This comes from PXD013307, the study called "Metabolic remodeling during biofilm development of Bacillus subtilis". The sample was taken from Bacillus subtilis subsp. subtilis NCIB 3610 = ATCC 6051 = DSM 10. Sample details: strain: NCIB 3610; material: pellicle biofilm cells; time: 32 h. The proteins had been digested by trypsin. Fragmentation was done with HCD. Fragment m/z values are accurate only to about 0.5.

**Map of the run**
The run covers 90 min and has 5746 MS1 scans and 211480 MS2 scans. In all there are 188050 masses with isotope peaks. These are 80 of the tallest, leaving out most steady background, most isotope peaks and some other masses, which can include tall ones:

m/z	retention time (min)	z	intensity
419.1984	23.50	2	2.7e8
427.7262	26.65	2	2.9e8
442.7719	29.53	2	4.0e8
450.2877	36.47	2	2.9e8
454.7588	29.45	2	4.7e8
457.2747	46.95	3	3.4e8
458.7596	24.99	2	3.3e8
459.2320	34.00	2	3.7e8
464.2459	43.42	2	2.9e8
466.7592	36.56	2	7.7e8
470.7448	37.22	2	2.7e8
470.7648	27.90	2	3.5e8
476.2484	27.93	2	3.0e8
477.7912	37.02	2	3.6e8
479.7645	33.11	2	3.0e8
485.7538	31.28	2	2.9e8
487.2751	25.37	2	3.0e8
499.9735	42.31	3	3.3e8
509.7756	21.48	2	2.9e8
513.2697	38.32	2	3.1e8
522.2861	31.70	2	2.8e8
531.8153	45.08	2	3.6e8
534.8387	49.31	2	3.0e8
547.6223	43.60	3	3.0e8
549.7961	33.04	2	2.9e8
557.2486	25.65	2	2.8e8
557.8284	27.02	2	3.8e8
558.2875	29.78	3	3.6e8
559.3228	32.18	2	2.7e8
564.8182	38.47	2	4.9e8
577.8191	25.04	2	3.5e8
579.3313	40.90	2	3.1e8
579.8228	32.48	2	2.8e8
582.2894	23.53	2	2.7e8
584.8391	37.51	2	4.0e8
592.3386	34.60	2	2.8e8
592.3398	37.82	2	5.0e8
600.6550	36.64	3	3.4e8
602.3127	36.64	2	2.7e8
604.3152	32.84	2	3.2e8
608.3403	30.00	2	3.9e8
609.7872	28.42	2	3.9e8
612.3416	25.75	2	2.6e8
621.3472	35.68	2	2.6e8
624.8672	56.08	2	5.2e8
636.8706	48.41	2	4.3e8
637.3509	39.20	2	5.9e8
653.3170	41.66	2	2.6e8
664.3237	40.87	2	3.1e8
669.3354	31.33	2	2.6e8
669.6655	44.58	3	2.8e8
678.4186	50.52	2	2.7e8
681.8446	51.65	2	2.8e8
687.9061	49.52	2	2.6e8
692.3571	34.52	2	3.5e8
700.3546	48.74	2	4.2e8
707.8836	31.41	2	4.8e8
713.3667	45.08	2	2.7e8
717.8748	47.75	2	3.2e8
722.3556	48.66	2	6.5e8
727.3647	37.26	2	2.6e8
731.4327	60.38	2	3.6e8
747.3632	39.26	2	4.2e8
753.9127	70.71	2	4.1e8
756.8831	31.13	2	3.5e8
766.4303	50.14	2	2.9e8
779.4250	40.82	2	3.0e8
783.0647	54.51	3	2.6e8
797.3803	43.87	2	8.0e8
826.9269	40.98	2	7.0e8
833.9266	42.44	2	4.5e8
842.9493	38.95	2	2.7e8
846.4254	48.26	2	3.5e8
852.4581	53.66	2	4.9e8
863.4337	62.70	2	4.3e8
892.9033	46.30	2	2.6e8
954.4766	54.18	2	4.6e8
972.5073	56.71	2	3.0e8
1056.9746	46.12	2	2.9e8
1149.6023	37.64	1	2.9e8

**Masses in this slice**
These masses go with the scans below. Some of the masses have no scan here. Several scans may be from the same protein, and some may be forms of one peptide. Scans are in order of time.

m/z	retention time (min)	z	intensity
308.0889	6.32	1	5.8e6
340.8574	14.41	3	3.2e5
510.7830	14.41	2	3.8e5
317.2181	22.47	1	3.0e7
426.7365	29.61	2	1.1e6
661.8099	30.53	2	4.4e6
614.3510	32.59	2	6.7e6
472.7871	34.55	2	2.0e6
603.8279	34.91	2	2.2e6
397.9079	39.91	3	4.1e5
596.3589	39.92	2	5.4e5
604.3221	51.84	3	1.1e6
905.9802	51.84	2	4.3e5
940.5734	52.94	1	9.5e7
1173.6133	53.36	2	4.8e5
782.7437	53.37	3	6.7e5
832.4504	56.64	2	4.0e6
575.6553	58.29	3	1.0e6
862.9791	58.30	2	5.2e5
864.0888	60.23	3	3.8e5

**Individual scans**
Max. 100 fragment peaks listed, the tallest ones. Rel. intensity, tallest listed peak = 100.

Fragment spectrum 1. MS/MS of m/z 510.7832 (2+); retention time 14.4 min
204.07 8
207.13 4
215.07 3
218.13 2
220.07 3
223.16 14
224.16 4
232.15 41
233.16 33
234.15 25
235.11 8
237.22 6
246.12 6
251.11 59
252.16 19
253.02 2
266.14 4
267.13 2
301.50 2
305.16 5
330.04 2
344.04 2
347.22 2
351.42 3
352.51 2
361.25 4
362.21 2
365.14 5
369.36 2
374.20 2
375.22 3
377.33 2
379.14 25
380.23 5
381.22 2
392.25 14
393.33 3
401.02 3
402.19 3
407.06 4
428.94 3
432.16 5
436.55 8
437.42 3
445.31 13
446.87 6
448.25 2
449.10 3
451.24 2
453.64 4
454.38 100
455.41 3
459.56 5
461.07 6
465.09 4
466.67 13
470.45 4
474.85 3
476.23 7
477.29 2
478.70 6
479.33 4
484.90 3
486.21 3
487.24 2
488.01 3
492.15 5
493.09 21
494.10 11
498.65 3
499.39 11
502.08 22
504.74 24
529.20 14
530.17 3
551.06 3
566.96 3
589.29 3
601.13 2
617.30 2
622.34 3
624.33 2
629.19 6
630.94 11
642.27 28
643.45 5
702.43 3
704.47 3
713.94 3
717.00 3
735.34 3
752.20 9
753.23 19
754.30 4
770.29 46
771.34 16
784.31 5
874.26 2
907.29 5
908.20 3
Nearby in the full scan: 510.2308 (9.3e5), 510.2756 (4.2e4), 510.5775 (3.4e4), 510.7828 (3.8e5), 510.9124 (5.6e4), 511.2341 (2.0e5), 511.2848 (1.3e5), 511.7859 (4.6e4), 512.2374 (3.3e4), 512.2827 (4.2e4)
Putative peptide: IHQLHSTGK [99%]
Protein: ATP-dependent DNA helicase PcrA (pcrA, O34580)
Matched peaks: {"y2": 204.07, "a2": 223.16, "b2": 251.11, "y3": 305.16, "b3": 379.14, "b3 isotope": 380.23, "y4": 392.25, "y4 isotope": 393.33, "y8-18^2+": 445.31, "y8^2+": 454.38, "b4": 492.15, "y5": 529.20, "y5 isotope": 530.17, "y6-18": 624.33, "y6": 642.27, "y6 isotope": 643.45, "y7-17": 753.23, "y7-17 isotope": 754.30, "y7": 770.29, "y7 isotope": 771.34}

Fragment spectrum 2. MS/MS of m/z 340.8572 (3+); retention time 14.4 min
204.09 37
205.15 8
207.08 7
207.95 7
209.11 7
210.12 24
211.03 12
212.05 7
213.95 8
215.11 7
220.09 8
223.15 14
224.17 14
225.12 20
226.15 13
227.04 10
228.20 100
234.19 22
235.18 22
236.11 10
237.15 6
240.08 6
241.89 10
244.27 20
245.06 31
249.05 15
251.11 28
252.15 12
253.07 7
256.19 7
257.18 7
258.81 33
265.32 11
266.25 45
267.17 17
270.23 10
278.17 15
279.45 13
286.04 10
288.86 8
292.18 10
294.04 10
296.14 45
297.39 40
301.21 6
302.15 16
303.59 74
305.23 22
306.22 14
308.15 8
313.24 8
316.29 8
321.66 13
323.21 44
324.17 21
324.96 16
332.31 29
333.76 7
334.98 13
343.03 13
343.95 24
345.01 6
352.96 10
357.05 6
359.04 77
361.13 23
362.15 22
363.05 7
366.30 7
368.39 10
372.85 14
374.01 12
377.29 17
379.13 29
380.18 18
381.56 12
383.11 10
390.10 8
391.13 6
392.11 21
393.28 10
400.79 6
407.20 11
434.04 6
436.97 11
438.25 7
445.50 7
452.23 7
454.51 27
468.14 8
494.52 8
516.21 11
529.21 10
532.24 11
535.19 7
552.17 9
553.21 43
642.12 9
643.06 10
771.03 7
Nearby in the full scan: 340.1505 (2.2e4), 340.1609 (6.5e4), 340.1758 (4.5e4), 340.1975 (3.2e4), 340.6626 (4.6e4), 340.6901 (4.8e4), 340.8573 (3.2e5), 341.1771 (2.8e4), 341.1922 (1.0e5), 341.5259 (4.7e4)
Same neutral mass as scan 1, in a different charge state and at about the same time. The peaks in common include scan 1's b2, b3, y2, y3, y4 and y5.
Putative peptide: IHQLHSTGK [98%]
Protein: ATP-dependent DNA helicase PcrA (pcrA, O34580)
Matched peaks: {"y2": 204.09, "a2": 223.15, "b2": 251.11, "y5^2+": 265.32, "y3": 305.23, "y6^2+": 321.66, "b6^2+": 359.04, "b3-18": 361.13, "b3": 379.13, "y4": 392.11, "y5": 529.21}

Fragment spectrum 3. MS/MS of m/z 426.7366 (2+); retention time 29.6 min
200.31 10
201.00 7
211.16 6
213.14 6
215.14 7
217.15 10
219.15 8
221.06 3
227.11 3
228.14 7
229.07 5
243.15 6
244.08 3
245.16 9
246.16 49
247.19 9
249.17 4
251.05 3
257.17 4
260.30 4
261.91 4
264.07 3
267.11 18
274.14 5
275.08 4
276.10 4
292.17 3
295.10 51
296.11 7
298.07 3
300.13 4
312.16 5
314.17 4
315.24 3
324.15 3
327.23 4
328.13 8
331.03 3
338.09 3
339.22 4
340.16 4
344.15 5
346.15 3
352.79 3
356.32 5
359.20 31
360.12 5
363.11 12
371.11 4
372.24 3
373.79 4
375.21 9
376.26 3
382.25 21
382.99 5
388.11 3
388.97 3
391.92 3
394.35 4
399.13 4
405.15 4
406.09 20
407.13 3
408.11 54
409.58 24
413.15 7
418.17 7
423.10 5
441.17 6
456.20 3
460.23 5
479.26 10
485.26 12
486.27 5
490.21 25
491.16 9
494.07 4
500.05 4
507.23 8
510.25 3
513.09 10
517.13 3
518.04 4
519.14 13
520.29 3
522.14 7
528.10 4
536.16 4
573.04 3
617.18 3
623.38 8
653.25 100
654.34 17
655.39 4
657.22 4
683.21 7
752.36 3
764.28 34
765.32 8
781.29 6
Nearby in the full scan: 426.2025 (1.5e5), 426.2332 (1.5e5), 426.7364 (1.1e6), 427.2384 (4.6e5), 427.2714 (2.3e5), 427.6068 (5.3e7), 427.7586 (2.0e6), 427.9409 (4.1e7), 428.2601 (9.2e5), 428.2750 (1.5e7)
Putative peptide: AQYMLVK [95%]
Protein: ATP-dependent DNA helicase PcrA (pcrA, O34580)
Matched peaks: {"y2-18": 228.14, "y2": 246.16, "b3-17": 346.15, "y3": 359.20, "y3 isotope": 360.12, "b3": 363.11, "y4": 490.21, "y4 isotope": 491.16, "b4": 494.07, "y5": 653.25, "y5 isotope": 654.34}

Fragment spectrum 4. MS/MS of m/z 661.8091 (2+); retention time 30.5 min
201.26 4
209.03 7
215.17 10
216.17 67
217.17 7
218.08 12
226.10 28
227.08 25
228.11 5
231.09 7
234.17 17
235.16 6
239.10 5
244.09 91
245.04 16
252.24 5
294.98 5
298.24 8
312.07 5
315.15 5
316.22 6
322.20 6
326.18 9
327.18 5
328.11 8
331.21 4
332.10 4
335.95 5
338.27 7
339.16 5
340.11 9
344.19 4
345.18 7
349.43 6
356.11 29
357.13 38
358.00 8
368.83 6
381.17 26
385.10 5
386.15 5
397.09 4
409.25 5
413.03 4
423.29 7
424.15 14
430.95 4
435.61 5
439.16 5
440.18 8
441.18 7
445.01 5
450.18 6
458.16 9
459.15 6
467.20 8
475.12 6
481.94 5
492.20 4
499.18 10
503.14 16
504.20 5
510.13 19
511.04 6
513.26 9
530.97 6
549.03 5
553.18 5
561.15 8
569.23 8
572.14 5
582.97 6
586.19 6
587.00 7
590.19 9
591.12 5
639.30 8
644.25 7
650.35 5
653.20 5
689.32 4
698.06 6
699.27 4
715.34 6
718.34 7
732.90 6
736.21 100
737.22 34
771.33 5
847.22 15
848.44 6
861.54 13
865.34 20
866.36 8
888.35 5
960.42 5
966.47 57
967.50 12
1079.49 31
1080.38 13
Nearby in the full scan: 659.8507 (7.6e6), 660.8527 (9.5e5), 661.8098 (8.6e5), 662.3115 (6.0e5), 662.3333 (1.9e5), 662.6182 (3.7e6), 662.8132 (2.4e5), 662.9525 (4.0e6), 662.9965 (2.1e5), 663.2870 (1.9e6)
Putative peptide: NELTEPEEFSK [99%]
Protein: ATP-dependent DNA helicase PcrA (pcrA, O34580)
Matched peaks: {"a2": 216.17, "b2-18": 226.10, "y2": 234.17, "b2": 244.09, "b3-17": 340.11, "b3": 357.13, "b3 isotope": 358.00, "y3": 381.17, "y7-18^2+": 424.15, "b4-18": 440.18, "b4": 458.16, "y4-18": 492.20, "y4": 510.13, "y4 isotope": 511.04, "b5-18": 569.23, "y5": 639.30, "y6-18": 718.34, "y6": 736.21, "y6 isotope": 737.22, "y7": 865.34, "y7 isotope": 866.36, "y8": 966.47, "y8 isotope": 967.50, "y9": 1079.49, "y9 isotope": 1080.38}

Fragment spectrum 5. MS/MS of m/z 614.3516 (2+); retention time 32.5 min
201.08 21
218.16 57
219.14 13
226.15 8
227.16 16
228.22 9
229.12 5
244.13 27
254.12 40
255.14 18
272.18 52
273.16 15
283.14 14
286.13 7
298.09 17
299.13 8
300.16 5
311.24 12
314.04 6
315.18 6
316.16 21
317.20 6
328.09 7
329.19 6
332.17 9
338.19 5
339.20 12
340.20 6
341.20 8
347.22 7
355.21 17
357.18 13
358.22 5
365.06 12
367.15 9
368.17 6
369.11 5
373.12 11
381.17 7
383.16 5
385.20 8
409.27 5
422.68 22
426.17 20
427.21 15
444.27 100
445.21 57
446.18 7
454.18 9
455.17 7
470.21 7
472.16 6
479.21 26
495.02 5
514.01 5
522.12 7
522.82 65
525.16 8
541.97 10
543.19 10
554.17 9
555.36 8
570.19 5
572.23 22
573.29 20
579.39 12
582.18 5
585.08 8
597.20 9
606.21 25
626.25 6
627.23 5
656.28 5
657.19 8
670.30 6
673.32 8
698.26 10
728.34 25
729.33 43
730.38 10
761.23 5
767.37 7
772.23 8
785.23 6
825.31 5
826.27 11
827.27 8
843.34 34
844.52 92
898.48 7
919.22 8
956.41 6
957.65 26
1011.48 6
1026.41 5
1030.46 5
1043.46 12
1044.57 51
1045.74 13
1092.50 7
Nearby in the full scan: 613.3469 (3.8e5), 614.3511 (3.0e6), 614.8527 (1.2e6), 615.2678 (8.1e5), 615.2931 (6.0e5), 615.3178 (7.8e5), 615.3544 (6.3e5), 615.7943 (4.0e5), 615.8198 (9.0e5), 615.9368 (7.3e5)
Putative peptide: RDIDRIGINR [95%]
Protein: ATP-dependent DNA helicase PcrA (pcrA, O34580)
Matched peaks: {"a2": 244.13, "b2-18": 254.12, "b2": 272.18, "a3": 357.18, "b3-18": 367.15, "a4": 472.16, "y5": 572.23, "b5": 656.28, "y6": 728.34, "y7-18": 825.31, "b7": 826.27, "y7": 843.34, "y8": 956.41}

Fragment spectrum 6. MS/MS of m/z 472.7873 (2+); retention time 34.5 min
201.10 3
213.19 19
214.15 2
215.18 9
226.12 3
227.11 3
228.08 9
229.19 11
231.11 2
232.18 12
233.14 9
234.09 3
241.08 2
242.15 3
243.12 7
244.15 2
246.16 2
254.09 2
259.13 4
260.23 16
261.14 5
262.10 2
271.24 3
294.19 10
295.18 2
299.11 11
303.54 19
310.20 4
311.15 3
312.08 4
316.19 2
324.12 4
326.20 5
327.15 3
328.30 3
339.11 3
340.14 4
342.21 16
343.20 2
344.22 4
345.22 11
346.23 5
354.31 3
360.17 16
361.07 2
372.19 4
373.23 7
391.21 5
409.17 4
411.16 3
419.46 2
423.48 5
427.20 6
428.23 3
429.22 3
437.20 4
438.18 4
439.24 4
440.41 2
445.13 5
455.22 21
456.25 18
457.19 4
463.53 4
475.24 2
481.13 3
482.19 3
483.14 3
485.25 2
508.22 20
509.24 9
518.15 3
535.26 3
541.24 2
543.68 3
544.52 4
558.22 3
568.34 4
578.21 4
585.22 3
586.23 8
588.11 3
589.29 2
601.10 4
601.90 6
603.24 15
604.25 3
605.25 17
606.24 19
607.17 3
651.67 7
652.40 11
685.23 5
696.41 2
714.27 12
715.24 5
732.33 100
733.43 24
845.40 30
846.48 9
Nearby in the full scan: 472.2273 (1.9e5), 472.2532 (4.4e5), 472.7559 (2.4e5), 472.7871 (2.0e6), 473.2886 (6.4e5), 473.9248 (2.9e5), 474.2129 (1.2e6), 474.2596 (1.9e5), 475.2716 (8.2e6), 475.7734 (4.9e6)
Putative peptide: VIEETLLK [90%]
Protein: ATP-dependent DNA helicase PcrA (pcrA, O34580)
Matched peaks: {"b2": 213.19, "y2": 260.23, "b3-18": 324.12, "b3": 342.21, "y3": 373.23, "y5": 603.24, "y5 isotope": 604.25, "y6": 732.33, "y6 isotope": 733.43, "y7": 845.40, "y7 isotope": 846.48}

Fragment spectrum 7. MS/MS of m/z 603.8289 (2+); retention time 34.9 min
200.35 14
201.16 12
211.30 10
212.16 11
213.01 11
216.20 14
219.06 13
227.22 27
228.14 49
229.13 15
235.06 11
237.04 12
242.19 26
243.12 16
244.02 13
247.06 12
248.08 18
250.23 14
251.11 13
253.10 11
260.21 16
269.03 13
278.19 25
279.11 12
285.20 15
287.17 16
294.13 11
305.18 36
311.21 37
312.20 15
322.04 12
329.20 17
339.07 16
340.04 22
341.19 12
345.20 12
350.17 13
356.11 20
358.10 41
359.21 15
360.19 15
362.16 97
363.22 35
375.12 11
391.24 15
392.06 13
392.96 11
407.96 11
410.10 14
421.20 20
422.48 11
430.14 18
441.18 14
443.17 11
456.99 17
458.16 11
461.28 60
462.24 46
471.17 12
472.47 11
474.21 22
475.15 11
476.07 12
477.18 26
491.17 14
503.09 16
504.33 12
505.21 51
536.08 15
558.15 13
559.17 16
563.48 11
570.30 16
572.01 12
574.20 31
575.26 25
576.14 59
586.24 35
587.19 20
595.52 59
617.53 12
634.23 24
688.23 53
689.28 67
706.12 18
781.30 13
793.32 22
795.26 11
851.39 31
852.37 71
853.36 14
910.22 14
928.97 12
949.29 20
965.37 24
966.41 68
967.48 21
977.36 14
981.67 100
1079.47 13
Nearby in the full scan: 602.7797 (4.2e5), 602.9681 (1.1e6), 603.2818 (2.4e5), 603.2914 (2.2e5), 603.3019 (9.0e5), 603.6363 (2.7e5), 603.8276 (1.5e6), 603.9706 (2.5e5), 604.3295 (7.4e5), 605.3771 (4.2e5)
Putative peptide: AGLNYNIVGGTK [99%]
Protein: ATP-dependent DNA helicase PcrA (pcrA, O34580)
Matched peaks: {"b3": 242.19, "y2": 248.08, "y3": 305.18, "b4-17": 339.07, "b4": 356.11, "y4": 362.16, "y4 isotope": 363.22, "y5": 461.28, "a5": 491.17, "y6": 574.20, "y7": 688.23, "y8": 851.39, "y9": 965.37}

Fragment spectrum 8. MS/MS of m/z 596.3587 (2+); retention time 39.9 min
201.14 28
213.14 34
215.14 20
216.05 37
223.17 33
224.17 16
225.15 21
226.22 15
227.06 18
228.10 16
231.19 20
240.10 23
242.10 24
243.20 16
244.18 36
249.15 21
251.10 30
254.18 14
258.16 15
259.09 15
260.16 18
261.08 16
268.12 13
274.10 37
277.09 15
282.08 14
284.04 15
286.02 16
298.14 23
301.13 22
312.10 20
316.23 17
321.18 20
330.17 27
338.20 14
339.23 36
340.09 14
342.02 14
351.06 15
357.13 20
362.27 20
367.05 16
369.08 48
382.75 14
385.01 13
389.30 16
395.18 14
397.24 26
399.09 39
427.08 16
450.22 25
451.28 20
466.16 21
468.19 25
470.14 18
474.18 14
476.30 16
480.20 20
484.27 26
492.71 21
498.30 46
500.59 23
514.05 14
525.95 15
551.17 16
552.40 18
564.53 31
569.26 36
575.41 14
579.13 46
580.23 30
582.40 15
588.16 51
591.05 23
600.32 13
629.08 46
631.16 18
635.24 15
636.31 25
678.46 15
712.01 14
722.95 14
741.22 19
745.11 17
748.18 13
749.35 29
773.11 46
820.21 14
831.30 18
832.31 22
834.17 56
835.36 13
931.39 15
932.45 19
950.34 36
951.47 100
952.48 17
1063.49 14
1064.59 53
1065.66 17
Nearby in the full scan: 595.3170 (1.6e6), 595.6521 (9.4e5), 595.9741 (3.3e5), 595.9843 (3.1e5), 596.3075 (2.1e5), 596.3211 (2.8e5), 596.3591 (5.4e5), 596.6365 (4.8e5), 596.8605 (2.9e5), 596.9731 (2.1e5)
Putative peptide: KLSDIAILYR [90%]
Protein: ATP-dependent DNA helicase PcrA (pcrA, O34580)
Matched peaks: {"b2-17": 225.15, "b2": 242.10, "a3": 301.13, "b3-17": 312.10, "y2": 338.20, "y4": 564.53, "parent-17^2+": 588.16, "y5": 635.24, "y8": 950.34, "y9": 1063.49}

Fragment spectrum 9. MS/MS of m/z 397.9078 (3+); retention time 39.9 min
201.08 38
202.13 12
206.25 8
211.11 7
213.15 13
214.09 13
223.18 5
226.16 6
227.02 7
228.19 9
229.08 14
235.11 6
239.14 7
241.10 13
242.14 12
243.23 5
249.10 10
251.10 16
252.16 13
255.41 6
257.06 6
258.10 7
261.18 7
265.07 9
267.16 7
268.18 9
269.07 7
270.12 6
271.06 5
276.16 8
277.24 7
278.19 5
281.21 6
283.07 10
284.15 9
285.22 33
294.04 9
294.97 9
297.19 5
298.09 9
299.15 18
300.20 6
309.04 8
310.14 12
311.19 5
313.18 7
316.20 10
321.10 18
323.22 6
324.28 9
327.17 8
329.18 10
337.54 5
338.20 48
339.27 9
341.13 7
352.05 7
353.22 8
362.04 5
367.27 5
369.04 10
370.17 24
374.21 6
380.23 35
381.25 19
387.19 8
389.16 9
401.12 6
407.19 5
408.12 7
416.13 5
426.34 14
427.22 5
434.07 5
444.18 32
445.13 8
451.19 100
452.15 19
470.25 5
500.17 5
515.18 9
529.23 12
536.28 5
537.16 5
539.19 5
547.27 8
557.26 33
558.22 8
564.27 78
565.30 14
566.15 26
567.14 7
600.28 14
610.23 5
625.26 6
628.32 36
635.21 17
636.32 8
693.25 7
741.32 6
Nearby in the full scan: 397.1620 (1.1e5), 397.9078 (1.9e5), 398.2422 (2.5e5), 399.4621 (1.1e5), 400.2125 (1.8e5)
Putative peptide: KLSDIAILYR [99%]
Protein: ATP-dependent DNA helicase PcrA (pcrA, O34580)
Matched peaks: {"y2-17": 321.10, "b3": 329.18, "y2": 338.20, "b4": 444.18, "b4 isotope": 445.13, "y3": 451.19, "y3 isotope": 452.15, "y4-17": 547.27, "b5": 557.26, "b5 isotope": 558.22, "y4": 564.27, "y4 isotope": 565.30, "b6": 628.32, "b7": 741.32}

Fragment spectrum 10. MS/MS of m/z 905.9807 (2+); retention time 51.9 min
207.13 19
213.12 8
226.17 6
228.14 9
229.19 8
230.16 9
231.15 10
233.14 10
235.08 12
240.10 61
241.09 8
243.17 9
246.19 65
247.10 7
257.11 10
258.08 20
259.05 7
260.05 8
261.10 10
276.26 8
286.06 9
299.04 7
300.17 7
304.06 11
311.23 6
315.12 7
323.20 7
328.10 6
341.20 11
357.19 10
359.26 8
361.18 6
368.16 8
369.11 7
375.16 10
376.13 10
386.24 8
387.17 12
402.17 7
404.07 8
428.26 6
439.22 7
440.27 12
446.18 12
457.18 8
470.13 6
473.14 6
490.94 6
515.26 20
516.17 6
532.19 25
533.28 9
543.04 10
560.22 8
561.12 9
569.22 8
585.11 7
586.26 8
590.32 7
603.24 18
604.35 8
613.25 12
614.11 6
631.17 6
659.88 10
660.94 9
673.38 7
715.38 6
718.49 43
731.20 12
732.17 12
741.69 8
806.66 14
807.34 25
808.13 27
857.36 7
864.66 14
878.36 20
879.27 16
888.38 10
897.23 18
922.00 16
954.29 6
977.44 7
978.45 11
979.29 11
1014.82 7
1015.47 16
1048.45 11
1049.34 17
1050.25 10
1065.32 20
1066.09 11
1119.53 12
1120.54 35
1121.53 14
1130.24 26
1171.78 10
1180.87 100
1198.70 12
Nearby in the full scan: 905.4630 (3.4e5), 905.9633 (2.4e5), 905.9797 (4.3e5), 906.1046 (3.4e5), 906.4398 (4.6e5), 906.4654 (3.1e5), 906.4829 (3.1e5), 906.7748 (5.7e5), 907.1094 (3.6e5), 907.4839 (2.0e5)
Putative peptide: LFDRVPEVLEFYQR [98%]
Protein: ATP-dependent DNA helicase PcrA (pcrA, O34580)
Matched peaks: {"a2": 233.14, "b2-18": 243.17, "b2": 261.10, "b4-17": 515.26, "b4-17 isotope": 516.17, "b4": 532.19, "b4 isotope": 533.28, "y4 or b5-18": 613.25, "y11^2+": 718.49, "b7": 857.36, "parent-18^2+": 897.23, "y9": 1180.87, "b10": 1198.70}

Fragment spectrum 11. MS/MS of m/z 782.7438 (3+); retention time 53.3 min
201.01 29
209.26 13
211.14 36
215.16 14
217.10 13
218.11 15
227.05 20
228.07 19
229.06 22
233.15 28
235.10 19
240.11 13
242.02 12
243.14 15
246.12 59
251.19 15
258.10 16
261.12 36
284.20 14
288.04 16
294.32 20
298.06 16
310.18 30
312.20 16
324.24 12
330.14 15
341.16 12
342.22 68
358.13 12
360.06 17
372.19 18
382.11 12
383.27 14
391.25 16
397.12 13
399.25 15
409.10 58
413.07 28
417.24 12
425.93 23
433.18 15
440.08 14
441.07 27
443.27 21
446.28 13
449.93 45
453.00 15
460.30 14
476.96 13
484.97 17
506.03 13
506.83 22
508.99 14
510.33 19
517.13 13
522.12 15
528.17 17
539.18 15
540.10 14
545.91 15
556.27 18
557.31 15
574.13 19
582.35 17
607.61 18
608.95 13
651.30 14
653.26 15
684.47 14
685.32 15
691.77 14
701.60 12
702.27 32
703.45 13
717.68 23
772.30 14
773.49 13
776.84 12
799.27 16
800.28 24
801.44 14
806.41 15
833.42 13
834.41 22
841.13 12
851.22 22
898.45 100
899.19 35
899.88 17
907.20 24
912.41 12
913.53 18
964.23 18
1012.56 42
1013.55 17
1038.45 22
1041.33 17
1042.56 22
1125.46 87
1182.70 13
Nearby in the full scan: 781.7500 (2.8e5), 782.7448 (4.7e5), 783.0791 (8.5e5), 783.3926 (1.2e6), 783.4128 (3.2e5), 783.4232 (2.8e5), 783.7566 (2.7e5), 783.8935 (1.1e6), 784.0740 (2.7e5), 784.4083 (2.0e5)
Putative peptide: MNYISNQLLSGLNPVQQEAVK [95%]
Protein: ATP-dependent DNA helicase PcrA (pcrA, O34580)
Matched peaks: {"a2": 218.11, "b2-17 or y2-17": 229.06, "y2 or b2": 246.12, "b3": 409.10, "y4": 446.28, "y8^2+": 449.93, "b4": 522.12, "y5": 574.13, "y13^2+": 691.77, "y6": 702.27, "y6 isotope": 703.45, "b7": 851.22, "y8": 898.45, "y9": 1012.56, "y9 isotope": 1013.55, "y10": 1125.46, "y11": 1182.70}

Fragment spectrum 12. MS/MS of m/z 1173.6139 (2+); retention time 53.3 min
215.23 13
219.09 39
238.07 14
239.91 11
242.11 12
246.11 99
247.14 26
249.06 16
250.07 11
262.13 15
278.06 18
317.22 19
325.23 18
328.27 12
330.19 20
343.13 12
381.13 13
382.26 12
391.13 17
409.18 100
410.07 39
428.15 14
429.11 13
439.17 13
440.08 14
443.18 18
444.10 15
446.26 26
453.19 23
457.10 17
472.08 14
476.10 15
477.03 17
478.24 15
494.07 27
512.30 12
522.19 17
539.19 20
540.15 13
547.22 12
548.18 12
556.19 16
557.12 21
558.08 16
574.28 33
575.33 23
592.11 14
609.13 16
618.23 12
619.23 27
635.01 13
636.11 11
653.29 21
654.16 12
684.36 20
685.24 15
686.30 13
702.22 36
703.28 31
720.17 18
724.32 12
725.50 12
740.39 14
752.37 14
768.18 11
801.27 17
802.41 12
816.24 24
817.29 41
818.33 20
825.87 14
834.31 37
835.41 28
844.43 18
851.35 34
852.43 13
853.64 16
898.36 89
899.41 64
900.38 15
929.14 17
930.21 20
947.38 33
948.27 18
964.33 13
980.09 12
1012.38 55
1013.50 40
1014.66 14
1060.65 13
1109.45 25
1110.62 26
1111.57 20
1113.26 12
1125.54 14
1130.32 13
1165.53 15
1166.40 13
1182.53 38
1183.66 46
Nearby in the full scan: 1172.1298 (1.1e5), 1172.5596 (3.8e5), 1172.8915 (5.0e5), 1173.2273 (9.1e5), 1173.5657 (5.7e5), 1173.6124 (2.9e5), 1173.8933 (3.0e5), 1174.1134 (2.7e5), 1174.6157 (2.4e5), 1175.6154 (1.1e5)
The same neutral mass as scan 11, at another charge and at about the same time. The peaks in common include that scan's b7, y4, y5, y6, y8, y9, y10 and y11.
Putative peptide: MNYISNQLLSGLNPVQQEAVK [99%]
Protein: ATP-dependent DNA helicase PcrA (pcrA, O34580)
Matched peaks: {"y2 or b2": 246.11, "y3": 317.22, "a3": 381.13, "b3-18": 391.13, "b3": 409.18, "b3 isotope": 410.07, "y4": 446.26, "b4": 522.19, "y5": 574.28, "b5-17 or y11^2+": 592.11, "b5": 609.13, "y6-18": 684.36, "y6": 702.22, "y7": 801.27, "b7-17": 834.31, "b7": 851.35, "b7 isotope": 852.43, "y8": 898.36, "y8 isotope": 899.41, "b8-17": 947.38, "b8-17 isotope": 948.27, "b8": 964.33, "y9": 1012.38, "y9 isotope": 1013.50, "y10": 1125.54, "y11": 1182.53}

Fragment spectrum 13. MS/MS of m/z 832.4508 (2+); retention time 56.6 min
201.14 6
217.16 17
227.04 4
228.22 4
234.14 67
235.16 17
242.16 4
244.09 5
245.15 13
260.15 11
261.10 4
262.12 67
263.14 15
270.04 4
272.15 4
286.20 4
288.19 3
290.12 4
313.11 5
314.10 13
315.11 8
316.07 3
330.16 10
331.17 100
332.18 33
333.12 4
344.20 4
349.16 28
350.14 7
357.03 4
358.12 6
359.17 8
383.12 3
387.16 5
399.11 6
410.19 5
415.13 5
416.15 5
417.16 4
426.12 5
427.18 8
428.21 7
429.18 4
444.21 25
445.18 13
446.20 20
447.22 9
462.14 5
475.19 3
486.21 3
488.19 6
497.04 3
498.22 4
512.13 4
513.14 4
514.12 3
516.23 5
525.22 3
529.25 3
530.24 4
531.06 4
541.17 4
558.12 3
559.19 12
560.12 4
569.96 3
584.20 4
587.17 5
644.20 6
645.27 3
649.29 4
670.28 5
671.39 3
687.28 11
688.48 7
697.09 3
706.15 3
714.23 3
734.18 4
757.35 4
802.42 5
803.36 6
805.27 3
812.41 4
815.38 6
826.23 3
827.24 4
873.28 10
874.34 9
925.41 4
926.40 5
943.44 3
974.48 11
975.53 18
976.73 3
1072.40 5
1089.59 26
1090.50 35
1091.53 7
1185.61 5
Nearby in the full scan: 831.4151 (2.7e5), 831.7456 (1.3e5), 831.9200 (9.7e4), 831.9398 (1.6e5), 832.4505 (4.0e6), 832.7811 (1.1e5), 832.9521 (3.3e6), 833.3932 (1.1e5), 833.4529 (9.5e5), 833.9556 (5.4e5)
Putative peptide: NFSILDTADQLSVIK [99%]
Protein: ATP-dependent DNA helicase PcrA (pcrA, O34580)
Matched peaks: {"a2": 234.14, "b2-18": 244.09, "b2-17": 245.15, "y2": 260.15, "b2": 262.12, "b3-18": 331.17, "b3": 349.16, "b3 isotope": 350.14, "y3": 359.17, "b4-18": 444.21, "y4": 446.20, "b4": 462.14, "y5": 559.19, "y5 isotope": 560.12, "y6": 687.28, "y7": 802.42, "y8": 873.28, "y9": 974.48, "y10": 1089.59, "y11-17": 1185.61}

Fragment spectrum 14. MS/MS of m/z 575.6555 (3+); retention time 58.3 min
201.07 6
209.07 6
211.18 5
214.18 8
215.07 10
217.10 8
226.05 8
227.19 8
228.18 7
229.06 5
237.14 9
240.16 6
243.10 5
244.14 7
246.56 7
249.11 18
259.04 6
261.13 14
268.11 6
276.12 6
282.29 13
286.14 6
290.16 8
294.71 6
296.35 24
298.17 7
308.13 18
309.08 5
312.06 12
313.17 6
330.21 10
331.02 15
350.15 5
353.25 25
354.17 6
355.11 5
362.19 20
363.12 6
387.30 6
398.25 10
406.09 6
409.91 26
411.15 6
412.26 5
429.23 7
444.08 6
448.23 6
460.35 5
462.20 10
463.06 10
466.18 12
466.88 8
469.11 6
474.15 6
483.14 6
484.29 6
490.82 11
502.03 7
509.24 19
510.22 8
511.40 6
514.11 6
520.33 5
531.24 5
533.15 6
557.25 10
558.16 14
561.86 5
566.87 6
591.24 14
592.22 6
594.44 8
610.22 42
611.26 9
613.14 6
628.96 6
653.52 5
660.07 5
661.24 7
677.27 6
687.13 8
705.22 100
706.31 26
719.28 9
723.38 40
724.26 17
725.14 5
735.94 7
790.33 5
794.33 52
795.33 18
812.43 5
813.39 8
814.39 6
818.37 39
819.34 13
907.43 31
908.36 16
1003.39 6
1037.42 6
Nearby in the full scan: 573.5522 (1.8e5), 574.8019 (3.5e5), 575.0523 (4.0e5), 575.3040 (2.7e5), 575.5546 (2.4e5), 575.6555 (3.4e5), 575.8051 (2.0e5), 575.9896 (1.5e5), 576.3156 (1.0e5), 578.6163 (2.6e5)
Putative peptide: HVAPWNILAITFTNK [99%]
Protein: ATP-dependent DNA helicase PcrA (pcrA, O34580)
Matched peaks: {"a2": 209.07, "b2": 237.14, "y2-18": 243.10, "y2": 261.13, "b3-18": 290.16, "b5^2+": 296.35, "b3": 308.13, "b6^2+": 353.25, "y3": 362.19, "y3 isotope": 363.12, "b7^2+": 409.91, "b8^2+": 466.18, "y4": 509.24, "y4 isotope": 510.22, "b10^2+": 558.16, "b5": 591.24, "y5": 610.22, "y5 isotope": 611.26, "b6": 705.22, "y6": 723.38, "y6 isotope": 724.26, "y7 or y14^2+": 794.33, "b7": 818.37, "b7 isotope": 819.34, "y8": 907.43, "y8 isotope": 908.36}

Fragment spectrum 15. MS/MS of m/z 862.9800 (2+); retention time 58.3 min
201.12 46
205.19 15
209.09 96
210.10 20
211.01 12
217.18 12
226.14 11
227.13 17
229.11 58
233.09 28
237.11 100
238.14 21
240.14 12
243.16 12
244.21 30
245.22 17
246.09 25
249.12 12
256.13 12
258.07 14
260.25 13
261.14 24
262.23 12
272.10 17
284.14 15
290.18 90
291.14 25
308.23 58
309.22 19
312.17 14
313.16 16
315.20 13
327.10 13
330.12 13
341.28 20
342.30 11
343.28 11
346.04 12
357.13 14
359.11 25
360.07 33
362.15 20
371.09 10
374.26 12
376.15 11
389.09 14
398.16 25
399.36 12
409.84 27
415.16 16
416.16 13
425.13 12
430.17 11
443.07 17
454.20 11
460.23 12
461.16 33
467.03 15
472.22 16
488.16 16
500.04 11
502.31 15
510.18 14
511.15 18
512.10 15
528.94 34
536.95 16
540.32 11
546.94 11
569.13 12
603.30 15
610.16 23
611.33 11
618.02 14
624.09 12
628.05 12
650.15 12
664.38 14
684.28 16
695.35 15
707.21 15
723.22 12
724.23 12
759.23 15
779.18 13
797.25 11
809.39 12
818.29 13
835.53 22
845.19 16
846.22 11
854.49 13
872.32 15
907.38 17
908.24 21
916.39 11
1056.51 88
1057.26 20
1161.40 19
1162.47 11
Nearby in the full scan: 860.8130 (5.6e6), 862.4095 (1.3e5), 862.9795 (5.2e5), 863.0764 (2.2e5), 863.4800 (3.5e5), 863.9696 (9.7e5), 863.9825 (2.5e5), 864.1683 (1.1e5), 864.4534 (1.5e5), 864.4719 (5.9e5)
The same neutral mass as scan 14, at another charge and at about the same time. The peaks in common include scan 14's b2, b3, b7, y2, y3, y5, y6 and y8.
Putative peptide: HVAPWNILAITFTNK [99%]
Protein: ATP-dependent DNA helicase PcrA (pcrA, O34580)
Matched peaks: {"a2": 209.09, "b2": 237.11, "y2-18": 243.16, "y2": 261.14, "b3-18": 290.18, "b3": 308.23, "y3": 362.15, "y5": 610.16, "y5 isotope": 611.33, "y6": 723.22, "b7": 818.29, "y8": 907.38}

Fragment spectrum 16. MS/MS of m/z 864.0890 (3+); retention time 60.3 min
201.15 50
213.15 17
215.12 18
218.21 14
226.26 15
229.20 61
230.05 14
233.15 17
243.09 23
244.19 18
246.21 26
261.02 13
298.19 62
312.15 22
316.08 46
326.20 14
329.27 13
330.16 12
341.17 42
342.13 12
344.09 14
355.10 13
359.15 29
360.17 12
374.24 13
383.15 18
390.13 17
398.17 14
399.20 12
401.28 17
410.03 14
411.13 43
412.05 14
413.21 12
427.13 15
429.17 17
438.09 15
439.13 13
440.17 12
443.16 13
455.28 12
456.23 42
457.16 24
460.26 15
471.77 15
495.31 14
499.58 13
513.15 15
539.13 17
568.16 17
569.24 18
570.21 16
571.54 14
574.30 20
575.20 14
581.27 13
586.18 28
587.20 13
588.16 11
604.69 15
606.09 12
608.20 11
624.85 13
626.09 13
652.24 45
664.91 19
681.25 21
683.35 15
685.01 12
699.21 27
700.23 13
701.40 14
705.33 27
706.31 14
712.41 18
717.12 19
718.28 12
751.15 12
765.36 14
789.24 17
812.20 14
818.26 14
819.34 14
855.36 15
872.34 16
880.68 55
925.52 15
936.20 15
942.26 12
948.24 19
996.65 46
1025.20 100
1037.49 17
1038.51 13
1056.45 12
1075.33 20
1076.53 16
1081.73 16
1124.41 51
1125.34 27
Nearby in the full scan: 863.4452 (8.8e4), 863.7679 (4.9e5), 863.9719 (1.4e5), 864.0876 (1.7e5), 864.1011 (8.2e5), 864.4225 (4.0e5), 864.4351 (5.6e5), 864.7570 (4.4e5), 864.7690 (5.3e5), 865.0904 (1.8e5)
Putative peptide: VESILGPGADDIWISTFHSMC[Carbamidomethyl]VR [99%]
Protein: ATP-dependent DNA helicase PcrA (pcrA, O34580)
Matched peaks: {"a2": 201.15, "b2": 229.20, "b3-18": 298.19, "b3": 316.08, "b4-18": 411.13, "b4-18 isotope": 412.05, "b4": 429.17, "b6-18": 581.27, "y5": 652.24, "y11^2+": 712.41, "y6": 789.24, "y7": 936.20, "y17^2+": 996.65, "y18^2+": 1025.20, "y8": 1037.49, "y8 isotope": 1038.51, "y19^2+": 1081.73, "y9": 1124.41, "y9 isotope": 1125.34}

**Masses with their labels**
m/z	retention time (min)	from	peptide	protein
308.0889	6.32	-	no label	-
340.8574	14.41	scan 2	IHQLHSTGK	pcrA
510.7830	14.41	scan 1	IHQLHSTGK	pcrA
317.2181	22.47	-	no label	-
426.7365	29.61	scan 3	AQYMLVK	pcrA
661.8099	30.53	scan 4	NELTEPEEFSK	pcrA
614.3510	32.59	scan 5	RDIDRIGINR	pcrA
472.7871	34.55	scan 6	VIEETLLK	pcrA
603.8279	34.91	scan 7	AGLNYNIVGGTK	pcrA
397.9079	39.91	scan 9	KLSDIAILYR	pcrA
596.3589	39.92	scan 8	KLSDIAILYR	pcrA
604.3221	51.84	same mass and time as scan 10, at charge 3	LFDRVPEVLEFYQR	pcrA
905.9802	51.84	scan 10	LFDRVPEVLEFYQR	pcrA
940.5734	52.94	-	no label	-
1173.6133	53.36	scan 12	MNYISNQLLSGLNPVQQEAVK	pcrA
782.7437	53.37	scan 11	MNYISNQLLSGLNPVQQEAVK	pcrA
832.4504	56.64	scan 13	NFSILDTADQLSVIK	pcrA
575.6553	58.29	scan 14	HVAPWNILAITFTNK	pcrA
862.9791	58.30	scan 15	HVAPWNILAITFTNK	pcrA
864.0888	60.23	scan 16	VESILGPGADDIWISTFHSMC[Carbamidomethyl]VR	pcrA

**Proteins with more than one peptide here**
- Scans 1, 2, 3, 4, 5, 6, 7, 8, 9, 10, 11, 12, 13, 14, 15 and 16: 12 peptides of ATP-dependent DNA helicase PcrA (pcrA, O34580). These scans cover residues 1-21, 53-67, 76-98, 102-126, 153-163, 202-215, 231-237, 340-348, 350-359 and 366-385 of its 739 residues.